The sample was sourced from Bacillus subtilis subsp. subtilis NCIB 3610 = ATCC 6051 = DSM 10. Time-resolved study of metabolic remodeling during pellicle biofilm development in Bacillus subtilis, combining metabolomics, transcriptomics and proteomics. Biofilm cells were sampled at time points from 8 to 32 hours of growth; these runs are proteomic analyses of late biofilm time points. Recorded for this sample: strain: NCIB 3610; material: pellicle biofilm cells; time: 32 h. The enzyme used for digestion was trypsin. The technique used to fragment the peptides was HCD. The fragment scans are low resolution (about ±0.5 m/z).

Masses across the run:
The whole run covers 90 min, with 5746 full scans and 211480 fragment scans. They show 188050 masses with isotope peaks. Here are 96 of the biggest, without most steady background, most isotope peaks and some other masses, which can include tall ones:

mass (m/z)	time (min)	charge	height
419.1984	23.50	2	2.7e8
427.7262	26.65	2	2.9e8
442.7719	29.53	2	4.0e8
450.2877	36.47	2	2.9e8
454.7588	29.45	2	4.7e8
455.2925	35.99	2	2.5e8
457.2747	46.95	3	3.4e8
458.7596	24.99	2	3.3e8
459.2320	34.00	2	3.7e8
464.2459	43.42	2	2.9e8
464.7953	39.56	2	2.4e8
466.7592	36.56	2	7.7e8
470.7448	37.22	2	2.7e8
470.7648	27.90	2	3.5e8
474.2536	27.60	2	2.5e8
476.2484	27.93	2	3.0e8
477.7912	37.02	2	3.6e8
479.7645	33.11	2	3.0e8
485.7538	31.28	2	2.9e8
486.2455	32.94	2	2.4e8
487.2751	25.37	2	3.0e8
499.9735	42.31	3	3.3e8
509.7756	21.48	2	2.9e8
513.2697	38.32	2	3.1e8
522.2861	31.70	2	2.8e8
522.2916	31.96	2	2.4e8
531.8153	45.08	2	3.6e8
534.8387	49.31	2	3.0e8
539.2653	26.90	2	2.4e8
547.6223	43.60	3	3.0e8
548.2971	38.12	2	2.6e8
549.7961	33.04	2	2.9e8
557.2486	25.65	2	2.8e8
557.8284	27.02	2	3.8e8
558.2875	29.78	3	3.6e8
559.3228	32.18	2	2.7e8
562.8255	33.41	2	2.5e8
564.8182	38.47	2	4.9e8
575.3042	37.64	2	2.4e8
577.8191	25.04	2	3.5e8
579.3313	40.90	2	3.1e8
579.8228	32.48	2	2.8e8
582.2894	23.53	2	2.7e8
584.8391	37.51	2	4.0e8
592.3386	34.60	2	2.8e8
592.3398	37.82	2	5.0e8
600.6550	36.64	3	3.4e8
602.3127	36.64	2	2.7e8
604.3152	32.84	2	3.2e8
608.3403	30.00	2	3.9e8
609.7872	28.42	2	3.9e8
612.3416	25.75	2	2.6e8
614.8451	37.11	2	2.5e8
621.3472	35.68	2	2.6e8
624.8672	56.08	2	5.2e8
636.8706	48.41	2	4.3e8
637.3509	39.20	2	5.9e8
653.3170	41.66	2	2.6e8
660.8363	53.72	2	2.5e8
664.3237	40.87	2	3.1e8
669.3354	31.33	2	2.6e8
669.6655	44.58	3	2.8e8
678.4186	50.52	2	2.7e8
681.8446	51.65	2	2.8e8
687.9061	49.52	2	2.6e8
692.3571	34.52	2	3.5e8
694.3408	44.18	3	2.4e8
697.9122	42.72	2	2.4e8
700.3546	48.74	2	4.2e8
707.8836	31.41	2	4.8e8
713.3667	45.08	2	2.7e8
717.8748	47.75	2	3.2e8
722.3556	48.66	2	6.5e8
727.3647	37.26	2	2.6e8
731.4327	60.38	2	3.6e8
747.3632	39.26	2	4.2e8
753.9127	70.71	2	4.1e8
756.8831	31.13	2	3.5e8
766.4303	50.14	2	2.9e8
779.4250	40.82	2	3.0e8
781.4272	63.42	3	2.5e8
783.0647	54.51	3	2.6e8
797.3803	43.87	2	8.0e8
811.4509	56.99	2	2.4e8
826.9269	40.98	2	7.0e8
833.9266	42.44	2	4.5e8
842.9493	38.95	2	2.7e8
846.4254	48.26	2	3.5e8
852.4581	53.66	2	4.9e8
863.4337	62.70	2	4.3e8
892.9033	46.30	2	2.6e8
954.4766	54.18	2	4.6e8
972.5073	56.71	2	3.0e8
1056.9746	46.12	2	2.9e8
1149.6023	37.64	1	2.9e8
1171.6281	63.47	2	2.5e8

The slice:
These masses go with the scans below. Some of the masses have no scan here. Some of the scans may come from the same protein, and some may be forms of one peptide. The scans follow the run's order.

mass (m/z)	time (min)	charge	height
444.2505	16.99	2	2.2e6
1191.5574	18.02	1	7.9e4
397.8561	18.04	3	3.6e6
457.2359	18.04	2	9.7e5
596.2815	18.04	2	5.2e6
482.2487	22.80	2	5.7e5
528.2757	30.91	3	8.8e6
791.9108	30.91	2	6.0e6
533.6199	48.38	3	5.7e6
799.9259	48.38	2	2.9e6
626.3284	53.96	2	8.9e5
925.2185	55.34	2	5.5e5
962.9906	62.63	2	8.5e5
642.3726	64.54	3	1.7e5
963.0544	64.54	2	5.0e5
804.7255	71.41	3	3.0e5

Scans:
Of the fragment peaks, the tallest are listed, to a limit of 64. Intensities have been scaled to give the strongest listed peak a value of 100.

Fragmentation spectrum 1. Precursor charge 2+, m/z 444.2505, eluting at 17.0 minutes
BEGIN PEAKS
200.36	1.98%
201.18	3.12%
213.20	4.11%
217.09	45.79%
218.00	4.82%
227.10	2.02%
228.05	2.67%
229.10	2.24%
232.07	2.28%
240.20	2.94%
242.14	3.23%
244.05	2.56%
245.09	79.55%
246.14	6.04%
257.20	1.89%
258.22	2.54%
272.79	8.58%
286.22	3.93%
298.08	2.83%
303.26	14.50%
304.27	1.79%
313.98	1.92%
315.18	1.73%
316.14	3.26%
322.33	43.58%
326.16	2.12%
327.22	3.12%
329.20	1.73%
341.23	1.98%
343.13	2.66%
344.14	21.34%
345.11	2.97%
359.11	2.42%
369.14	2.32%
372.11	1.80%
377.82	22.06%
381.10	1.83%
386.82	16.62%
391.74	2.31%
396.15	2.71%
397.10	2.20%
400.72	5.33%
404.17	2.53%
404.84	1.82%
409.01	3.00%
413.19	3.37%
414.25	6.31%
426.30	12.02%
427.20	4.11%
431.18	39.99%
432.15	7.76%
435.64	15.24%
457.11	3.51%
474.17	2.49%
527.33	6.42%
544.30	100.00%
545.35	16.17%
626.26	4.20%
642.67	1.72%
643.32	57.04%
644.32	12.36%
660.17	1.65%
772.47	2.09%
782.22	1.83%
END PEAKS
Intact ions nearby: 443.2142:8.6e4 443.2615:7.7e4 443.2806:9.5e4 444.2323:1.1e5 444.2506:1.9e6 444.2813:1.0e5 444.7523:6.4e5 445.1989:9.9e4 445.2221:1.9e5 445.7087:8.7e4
What each peak is: 303.26 y2, 431.18 y3, 544.30 y4, 272.79 y4^2, 643.32 y5, 322.33 y5^2, 772.47 y6, 386.82 y6^2, 245.09 b2, 344.14 b3, 457.11 b4, 286.22 y2-NH3, 414.25 y3-NH3, 527.33 y4-NH3, 377.82 y6-H2O^2, 227.10 b2-H2O, 326.16 b3-H2O, 217.09 a2, 316.14 a3, 432.15 y3 M+1, 545.35 y4 M+1, 644.32 y5 M+1
Sequence: DEVIKQR
Confidence in the match: confident, 99%
From: SPbeta prophage-derived uncharacterized transglycosylase YomI (yomI, O31976)

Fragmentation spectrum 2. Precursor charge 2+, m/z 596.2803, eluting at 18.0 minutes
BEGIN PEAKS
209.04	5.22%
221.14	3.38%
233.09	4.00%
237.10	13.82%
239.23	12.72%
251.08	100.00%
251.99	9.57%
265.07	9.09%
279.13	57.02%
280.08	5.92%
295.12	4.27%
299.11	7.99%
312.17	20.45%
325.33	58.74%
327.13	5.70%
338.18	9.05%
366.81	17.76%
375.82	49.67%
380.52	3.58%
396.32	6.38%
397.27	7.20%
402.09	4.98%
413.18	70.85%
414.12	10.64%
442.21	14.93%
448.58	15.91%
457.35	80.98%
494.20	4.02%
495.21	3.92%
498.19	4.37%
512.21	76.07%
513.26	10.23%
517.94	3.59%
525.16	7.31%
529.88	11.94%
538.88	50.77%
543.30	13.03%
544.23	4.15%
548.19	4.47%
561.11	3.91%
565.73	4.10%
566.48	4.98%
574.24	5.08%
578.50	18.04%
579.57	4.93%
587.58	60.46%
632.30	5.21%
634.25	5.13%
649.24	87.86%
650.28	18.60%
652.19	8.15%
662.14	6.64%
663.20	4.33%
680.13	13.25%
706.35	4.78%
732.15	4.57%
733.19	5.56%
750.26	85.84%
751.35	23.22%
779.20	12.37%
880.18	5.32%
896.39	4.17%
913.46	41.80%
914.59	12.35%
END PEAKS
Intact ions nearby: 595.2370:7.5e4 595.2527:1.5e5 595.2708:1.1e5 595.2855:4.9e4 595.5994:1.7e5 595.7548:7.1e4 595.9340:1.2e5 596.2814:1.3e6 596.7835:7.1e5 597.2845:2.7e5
What each peak is: 312.17 y2, 413.18 y3, 512.21 y4, 649.24 y5, 325.33 y5^2, 750.26 y6, 375.82 y6^2, 913.46 y7, 457.35 y7^2, 538.88 y8^2, 279.13 b2, 442.21 b3, 543.30 b4, 680.13 b5, 779.20 b6, 295.12 y2-NH3, 494.20 y4-H2O, 632.30 y5-NH3, 366.81 y6-H2O^2, 896.39 y7-NH3, 529.88 y8-H2O^2, 525.16 b4-H2O, 662.14 b5-H2O, 251.08 a2, 652.19 a5, 587.58 prec-H2O^2, 513.26 y4 M+1, 544.23 b4 M+1, 650.28 y5 M+1, 751.35 y6 M+1, 914.59 y7 M+1
Sequence: DYYTHVTHR
Confidence in the match: confident, 99%
From: Nucleotide-binding protein YvcJ (yvcJ, O06973)

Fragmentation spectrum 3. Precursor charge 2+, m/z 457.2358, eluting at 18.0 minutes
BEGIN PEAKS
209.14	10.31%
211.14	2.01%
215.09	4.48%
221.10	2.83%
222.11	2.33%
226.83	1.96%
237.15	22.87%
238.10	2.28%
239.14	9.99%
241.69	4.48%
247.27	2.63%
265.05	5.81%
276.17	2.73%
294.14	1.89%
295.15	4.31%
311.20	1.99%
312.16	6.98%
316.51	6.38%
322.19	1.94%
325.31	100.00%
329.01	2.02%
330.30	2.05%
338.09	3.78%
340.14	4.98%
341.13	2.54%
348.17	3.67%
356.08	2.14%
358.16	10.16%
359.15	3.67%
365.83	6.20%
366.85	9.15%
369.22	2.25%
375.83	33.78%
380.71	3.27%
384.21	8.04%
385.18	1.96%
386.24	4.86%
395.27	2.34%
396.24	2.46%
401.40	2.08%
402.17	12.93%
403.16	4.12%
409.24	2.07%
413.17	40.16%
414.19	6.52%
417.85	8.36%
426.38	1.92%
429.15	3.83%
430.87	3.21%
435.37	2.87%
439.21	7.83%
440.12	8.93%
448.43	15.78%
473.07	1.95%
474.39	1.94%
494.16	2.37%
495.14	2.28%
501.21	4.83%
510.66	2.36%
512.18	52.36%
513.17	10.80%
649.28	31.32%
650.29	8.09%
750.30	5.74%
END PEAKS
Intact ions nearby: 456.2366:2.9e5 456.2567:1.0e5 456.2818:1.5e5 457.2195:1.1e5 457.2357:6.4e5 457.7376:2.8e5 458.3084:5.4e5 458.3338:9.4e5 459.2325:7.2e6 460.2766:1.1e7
Against scan 2, the neutral mass is about 278.09 Da lighter. The two peak together, so the shorter may have broken off the longer in the ion source. Recurring here: that scan's y2, y3, y4, y5, y5^2, y6 and y6^2. Shifted by that mass: scan 2's b4 to 265.05 (b2 here), b5 to 402.17 (b3 here), b6 to 501.21 (b4 here).
What each peak is: 312.16 y2, 413.17 y3, 512.18 y4, 649.28 y5, 325.31 y5^2, 750.30 y6, 375.83 y6^2, 265.05 b2, 402.17 b3, 501.21 b4, 294.14 y2-H2O, 366.85 y6-H2O^2, 384.21 b3-H2O, 237.15 a2, 448.43 prec-H2O^2, 385.18 b3-H2O M+1, 403.16 b3 M+1, 414.19 y3 M+1, 513.17 y4 M+1, 650.29 y5 M+1
Sequence: YTHVTHR
Confidence in the match: confident, 99%
From: Nucleotide-binding protein YvcJ (yvcJ, O06973)

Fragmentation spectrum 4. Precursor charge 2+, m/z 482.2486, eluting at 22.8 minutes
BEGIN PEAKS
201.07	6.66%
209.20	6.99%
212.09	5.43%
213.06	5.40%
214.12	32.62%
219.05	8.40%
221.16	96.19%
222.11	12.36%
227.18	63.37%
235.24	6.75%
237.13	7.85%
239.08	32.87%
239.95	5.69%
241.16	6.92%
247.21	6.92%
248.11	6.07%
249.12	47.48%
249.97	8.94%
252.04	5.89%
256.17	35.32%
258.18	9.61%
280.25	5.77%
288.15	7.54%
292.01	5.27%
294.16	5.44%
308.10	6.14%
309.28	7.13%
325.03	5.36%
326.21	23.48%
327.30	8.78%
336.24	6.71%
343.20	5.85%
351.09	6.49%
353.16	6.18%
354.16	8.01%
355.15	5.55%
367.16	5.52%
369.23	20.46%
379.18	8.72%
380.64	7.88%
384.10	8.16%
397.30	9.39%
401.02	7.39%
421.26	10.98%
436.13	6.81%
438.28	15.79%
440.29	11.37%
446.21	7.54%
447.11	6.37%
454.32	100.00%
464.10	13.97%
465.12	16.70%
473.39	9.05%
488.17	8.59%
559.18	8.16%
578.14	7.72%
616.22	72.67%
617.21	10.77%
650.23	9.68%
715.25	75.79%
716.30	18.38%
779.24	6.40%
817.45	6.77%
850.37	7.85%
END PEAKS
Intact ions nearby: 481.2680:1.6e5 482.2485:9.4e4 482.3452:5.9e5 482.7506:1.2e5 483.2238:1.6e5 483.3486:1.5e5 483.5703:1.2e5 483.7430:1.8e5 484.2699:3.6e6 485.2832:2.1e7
What each peak is: 401.02 y3, 488.17 y4, 559.18 y5, 616.22 y6, 715.25 y7, 249.12 b2, 384.10 y3-NH3, 221.16 a2, 473.39 prec-H2O^2, 617.21 y6 M+1, 716.30 y7 M+1
Sequence: TFVGASPER
Confidence in the match: confident, 98%
From: Isochorismate synthase MenF (menF, P23973)

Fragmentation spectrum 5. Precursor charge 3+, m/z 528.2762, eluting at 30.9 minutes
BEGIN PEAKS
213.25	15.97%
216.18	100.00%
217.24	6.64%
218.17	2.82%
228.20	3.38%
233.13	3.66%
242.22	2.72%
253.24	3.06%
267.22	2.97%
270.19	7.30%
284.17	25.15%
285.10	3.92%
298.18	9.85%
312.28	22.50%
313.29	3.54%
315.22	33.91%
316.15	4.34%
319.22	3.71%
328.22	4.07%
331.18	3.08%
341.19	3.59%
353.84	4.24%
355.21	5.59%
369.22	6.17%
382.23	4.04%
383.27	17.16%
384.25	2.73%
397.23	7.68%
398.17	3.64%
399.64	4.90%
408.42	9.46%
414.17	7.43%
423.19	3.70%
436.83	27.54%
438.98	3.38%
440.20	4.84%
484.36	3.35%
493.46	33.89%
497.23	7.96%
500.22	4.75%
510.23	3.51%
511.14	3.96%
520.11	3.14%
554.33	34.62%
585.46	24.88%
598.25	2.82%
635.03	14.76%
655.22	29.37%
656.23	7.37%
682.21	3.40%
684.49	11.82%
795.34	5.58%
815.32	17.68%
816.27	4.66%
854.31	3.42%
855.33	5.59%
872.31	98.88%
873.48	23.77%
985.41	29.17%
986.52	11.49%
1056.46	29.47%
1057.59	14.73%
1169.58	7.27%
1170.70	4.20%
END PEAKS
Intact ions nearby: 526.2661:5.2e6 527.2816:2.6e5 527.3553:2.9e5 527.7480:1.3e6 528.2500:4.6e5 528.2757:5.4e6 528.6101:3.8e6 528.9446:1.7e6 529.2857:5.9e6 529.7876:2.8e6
What each peak is: 312.28 y2, 440.20 y3, 497.23 y4, 554.33 y5, 655.22 y6, 328.22 y6^2, 815.32 y7, 408.42 y7^2, 872.31 y8, 436.83 y8^2, 985.41 y9, 493.46 y9^2, 1056.46 y10, 1169.58 y11, 585.46 y11^2, 635.03 y12^2, 684.49 y13^2, 216.18 b2, 315.22 b3, 414.17 b4, 598.25 b6, 423.19 y3-NH3, 854.31 y8-H2O, 855.33 y8-NH3, 298.18 b3-NH3, 397.23 b4-NH3, 510.23 b5-NH3, 656.23 y6 M+1, 816.27 y7 M+1, 873.48 y8 M+1, 986.52 y9 M+1, 1057.59 y10 M+1, 1170.70 y11 M+1
Sequence: SQVVIAIGC[+57.0215]TGGQHR
Confidence in the match: confident, 99%
From: Nucleotide-binding protein YvcJ (yvcJ, O06973)

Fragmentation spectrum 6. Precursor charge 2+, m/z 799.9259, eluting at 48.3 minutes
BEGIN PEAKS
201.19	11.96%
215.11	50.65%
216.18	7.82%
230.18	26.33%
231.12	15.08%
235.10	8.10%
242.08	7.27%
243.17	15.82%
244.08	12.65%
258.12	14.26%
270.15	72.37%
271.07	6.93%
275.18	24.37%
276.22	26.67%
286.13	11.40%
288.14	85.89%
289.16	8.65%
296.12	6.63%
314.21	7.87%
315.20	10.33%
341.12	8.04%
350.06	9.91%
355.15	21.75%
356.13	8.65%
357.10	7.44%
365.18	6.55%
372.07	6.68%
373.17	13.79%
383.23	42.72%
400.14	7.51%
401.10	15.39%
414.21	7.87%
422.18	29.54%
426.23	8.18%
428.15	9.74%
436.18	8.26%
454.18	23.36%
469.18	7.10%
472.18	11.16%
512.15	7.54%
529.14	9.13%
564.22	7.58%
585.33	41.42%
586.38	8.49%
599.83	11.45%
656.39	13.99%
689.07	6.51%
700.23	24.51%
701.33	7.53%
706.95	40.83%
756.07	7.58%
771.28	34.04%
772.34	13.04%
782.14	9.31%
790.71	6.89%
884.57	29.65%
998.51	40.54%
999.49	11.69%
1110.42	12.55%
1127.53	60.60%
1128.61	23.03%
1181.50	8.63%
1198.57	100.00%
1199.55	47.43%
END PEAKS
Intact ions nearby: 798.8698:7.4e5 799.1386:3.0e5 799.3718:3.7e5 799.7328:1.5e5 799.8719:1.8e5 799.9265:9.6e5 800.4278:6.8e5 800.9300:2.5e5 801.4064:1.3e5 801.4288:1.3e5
What each peak is: 275.18 y2, 422.18 y3, 585.33 y4, 700.23 y5, 771.28 y6, 884.57 y7, 998.51 y8, 1127.53 y9, 564.22 y9^2, 1198.57 y10, 599.83 y10^2, 656.39 y11^2, 706.95 y12^2, 288.14 b3, 401.10 b4, 472.18 b5, 258.12 y2-NH3, 270.15 b3-H2O, 383.23 b4-H2O, 454.18 b5-H2O, 373.17 a4, 586.38 y4 M+1, 701.33 y5 M+1, 772.34 y6 M+1, 999.49 y8 M+1, 1128.61 y9 M+1, 1199.55 y10 M+1
Sequence: SVTLAENLADYFKK
Confidence in the match: confident, 99%
From: Nucleotide-binding protein YvcJ (yvcJ, O06973)

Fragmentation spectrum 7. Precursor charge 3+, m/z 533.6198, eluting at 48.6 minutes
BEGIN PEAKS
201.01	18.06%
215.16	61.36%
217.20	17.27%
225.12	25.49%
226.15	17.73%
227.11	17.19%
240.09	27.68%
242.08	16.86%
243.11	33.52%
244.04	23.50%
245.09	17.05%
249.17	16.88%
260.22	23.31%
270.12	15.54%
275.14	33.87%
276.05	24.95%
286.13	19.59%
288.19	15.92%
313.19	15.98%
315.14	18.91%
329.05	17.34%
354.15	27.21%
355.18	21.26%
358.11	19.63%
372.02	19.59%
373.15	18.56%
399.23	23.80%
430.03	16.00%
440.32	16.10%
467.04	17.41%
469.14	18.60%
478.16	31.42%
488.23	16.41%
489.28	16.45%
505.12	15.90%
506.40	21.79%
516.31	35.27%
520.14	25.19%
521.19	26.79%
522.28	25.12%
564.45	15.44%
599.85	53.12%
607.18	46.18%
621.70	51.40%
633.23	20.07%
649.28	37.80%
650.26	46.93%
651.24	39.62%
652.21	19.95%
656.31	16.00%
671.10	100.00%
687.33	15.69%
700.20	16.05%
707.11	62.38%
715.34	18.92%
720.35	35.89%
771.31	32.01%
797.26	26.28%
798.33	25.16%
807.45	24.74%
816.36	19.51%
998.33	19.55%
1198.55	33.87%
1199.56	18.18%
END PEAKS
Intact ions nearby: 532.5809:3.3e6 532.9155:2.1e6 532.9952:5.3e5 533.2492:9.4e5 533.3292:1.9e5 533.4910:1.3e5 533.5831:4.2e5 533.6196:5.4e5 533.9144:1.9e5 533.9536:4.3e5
Same neutral mass as scan 6, at another charge and at about the same time. Shared peaks include that scan's y5, y6, y8, y9^2, y10, y10^2, y11^2 and y12^2.
What each peak is: 275.14 y2, 700.20 y5, 771.31 y6, 998.33 y8, 564.45 y9^2, 1198.55 y10, 599.85 y10^2, 656.31 y11^2, 707.11 y12^2, 288.19 b3, 715.34 b7, 358.11 b7^2, 270.12 b3-H2O, 260.22 a3, 1199.56 y10 M+1
Sequence: SVTLAENLADYFKK
Confidence in the match: confident, 99%
From: Nucleotide-binding protein YvcJ (yvcJ, O06973)

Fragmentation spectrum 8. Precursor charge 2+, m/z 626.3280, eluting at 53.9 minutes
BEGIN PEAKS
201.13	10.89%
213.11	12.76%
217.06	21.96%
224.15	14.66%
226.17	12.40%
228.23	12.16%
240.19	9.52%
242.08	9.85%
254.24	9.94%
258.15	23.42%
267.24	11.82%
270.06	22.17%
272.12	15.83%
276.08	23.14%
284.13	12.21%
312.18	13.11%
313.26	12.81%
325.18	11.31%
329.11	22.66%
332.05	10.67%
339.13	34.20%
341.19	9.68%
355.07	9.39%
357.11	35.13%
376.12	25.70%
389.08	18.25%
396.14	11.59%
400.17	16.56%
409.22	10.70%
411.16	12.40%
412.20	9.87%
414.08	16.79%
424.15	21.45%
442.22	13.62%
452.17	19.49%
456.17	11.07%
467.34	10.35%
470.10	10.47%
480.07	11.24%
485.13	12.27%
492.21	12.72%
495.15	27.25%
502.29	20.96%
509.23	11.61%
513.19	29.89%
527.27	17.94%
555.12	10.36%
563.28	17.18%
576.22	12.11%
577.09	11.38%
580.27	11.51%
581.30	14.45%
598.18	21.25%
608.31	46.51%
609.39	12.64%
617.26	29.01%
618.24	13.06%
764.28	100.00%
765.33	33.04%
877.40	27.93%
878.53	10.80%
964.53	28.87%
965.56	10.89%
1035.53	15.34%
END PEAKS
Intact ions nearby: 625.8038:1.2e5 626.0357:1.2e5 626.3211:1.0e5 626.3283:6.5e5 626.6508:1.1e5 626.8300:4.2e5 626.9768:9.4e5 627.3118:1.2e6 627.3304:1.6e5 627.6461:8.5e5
What each peak is: 276.08 y2, 389.08 y3, 502.29 y4, 764.28 y6, 877.40 y7, 964.53 y8, 1035.53 y9, 217.06 b2, 270.06 b3-H2O, 357.11 b4-H2O, 470.10 b5-H2O, 765.33 y6 M+1, 878.53 y7 M+1, 965.56 y8 M+1
Sequence: ESASIFDLIEK
Confidence in the match: confident, 99%
From: Isochorismate synthase MenF (menF, P23973)

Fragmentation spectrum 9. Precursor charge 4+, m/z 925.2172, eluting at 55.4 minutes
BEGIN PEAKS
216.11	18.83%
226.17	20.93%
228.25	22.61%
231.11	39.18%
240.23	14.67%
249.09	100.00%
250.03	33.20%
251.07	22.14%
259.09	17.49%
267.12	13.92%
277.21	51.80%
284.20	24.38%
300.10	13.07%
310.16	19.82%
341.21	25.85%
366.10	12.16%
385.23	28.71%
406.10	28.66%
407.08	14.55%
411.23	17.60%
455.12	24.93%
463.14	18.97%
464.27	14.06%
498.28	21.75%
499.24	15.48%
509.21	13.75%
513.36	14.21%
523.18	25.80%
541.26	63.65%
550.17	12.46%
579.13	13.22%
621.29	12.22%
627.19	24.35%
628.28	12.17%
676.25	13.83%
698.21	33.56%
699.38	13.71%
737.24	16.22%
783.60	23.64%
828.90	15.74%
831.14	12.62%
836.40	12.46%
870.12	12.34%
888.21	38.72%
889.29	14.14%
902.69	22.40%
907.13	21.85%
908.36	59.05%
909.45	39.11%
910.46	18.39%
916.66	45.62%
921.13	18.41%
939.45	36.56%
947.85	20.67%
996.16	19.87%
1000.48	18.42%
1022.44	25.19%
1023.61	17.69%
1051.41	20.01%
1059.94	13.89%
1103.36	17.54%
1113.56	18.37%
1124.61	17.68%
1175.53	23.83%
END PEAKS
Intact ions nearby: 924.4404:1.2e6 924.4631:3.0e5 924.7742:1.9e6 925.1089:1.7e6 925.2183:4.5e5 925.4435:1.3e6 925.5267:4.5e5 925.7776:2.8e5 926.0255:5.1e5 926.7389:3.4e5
What each peak is: 310.16 y2, 676.25 y6, 888.21 y8, 947.85 y17^2, 1113.56 y20^2, 228.25 b2, 341.21 b3, 828.90 b15^2, 902.69 b16^2, 889.29 y8 M+1
Sequence: NLLEHDIVVGMIHNAFVSSC[+57.0215]SEVEKPDGPVLYK selected as M+1
Confidence in the match: possible, 45%
From: Isochorismate synthase MenF (menF, P23973), if the peptide is right

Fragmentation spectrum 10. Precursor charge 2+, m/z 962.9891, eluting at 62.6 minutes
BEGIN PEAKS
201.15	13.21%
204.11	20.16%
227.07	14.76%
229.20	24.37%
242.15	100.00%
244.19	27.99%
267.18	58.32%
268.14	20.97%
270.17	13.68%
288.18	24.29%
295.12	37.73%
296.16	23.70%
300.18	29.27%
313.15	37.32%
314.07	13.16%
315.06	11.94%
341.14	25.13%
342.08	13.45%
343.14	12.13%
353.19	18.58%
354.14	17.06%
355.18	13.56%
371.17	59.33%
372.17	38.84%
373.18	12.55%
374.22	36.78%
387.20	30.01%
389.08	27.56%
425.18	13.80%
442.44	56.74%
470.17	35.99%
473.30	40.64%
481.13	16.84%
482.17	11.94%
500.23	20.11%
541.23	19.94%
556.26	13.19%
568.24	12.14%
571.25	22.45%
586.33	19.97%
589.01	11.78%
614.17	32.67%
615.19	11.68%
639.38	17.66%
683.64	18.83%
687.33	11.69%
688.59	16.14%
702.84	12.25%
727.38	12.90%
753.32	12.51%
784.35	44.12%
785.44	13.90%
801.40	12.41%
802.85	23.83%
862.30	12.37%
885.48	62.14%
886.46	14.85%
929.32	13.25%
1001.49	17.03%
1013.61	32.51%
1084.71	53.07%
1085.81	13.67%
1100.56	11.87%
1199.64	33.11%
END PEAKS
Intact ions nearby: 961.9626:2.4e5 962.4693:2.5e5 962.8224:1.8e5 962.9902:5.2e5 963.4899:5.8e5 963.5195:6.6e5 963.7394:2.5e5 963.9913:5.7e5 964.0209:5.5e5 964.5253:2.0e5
What each peak is: 204.11 y2, 374.22 y4, 473.30 y5, 586.33 y6, 687.33 y7, 929.32 y9, 295.12 b2, 481.13 b3, 568.24 b4, 300.18 y3-NH3, 267.18 a2
Sequence: FFWSDPESELTIVGLGK
Confidence in the match: confident, 99%
From: Isochorismate synthase MenF (menF, P23973)

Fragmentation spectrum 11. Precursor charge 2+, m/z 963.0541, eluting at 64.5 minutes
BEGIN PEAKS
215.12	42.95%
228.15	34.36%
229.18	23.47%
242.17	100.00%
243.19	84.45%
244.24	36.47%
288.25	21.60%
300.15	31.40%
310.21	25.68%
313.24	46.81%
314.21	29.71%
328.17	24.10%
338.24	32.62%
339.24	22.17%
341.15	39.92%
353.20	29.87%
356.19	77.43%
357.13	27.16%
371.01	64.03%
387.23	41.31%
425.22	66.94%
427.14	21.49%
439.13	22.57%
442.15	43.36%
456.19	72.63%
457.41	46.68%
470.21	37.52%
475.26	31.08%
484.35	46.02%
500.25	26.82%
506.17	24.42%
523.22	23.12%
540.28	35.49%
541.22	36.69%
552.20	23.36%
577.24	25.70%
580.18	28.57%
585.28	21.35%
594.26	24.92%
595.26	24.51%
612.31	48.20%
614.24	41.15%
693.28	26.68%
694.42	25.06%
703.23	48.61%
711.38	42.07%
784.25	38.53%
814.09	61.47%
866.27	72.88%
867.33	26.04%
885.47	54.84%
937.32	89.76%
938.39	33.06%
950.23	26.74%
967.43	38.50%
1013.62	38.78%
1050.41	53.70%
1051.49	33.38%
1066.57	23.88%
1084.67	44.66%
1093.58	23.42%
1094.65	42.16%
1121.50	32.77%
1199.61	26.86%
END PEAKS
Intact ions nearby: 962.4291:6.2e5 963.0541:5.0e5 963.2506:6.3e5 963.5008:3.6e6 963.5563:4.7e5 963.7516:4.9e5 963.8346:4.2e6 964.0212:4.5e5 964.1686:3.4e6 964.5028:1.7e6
What each peak is: 456.19 y4, 585.28 y5, 470.21 y8^2, 1093.58 y10, 356.19 b3, 242.17 y2-H2O, 341.15 y3-H2O, 439.13 y4-NH3, 338.24 b3-H2O, 552.20 b5-H2O, 215.12 a2, 328.17 a3, 1199.61 a11, 357.13 b3 M+1
Sequence: ELLLTFDGPIQIEPVLK
Confidence in the match: probable, 90%
From: Isochorismate synthase MenF (menF, P23973)

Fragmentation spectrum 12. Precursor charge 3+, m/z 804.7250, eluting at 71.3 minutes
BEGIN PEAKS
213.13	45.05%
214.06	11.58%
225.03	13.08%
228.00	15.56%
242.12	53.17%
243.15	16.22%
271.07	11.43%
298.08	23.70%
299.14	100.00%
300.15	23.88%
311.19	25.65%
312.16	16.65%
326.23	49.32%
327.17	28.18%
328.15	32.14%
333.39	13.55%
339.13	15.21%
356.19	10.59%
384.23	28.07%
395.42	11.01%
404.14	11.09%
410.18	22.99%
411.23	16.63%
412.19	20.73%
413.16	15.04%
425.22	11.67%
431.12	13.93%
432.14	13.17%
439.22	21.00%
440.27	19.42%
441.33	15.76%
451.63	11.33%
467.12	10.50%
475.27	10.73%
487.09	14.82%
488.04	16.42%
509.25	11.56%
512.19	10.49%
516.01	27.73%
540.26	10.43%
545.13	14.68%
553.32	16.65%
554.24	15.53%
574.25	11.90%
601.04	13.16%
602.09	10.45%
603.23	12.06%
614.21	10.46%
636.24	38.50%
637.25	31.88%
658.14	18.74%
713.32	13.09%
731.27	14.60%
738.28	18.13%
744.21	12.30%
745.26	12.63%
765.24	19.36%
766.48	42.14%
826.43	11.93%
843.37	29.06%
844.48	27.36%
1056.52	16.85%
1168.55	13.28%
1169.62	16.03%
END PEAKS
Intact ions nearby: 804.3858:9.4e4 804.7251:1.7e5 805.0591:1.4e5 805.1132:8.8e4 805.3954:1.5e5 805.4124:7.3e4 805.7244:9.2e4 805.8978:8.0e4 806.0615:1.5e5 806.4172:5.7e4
What each peak is: 326.23 y6^2, 738.28 y7, 328.15 b3, 311.19 b3-NH3, 410.18 b4-NH3, 765.24 y14^2 or b13^2
Sequence: QAQVNVQNLNTRYGSSMGSSNR selected as M+1
Confidence in the match: unlikely, 30%
From: SPbeta prophage-derived uncharacterized transglycosylase YomI (yomI, O31976), if the peptide is right

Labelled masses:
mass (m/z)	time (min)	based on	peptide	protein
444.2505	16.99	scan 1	DEVIKQR	yomI
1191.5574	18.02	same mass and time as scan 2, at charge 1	DYYTHVTHR	yvcJ
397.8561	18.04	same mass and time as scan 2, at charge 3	DYYTHVTHR	yvcJ
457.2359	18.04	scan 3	YTHVTHR	yvcJ
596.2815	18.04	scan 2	DYYTHVTHR	yvcJ
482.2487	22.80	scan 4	TFVGASPER	menF
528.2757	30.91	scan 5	SQVVIAIGC[+57.0215]TGGQHR	yvcJ
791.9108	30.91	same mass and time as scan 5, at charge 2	SQVVIAIGC[+57.0215]TGGQHR	yvcJ
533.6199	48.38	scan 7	SVTLAENLADYFKK	yvcJ
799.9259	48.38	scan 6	SVTLAENLADYFKK	yvcJ
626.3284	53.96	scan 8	ESASIFDLIEK	menF
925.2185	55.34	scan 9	NLLEHDIVVGMIHNAFVSSC[+57.0215]SEVEKPDGPVLYK selected as M+1 (only a guess)	menF, if the peptide is right
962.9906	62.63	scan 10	FFWSDPESELTIVGLGK	menF
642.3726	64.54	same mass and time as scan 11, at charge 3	ELLLTFDGPIQIEPVLK	menF
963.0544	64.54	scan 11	ELLLTFDGPIQIEPVLK	menF
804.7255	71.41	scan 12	QAQVNVQNLNTRYGSSMGSSNR selected as M+1 (only a guess)	yomI, if the peptide is right

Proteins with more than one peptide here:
- Scans 2, 3, 5, 6 and 7: 4 peptides of Nucleotide-binding protein YvcJ (yvcJ, O06973). These scans cover residues 250-287 of its 295 residues.
- Scans 4, 8, 10 and 11: 4 peptides of Isochorismate synthase MenF (menF, P23973). These scans cover residues 56-72, 232-248, 268-276 and 365-375 of its 471 residues. Scan 9 may belong here too.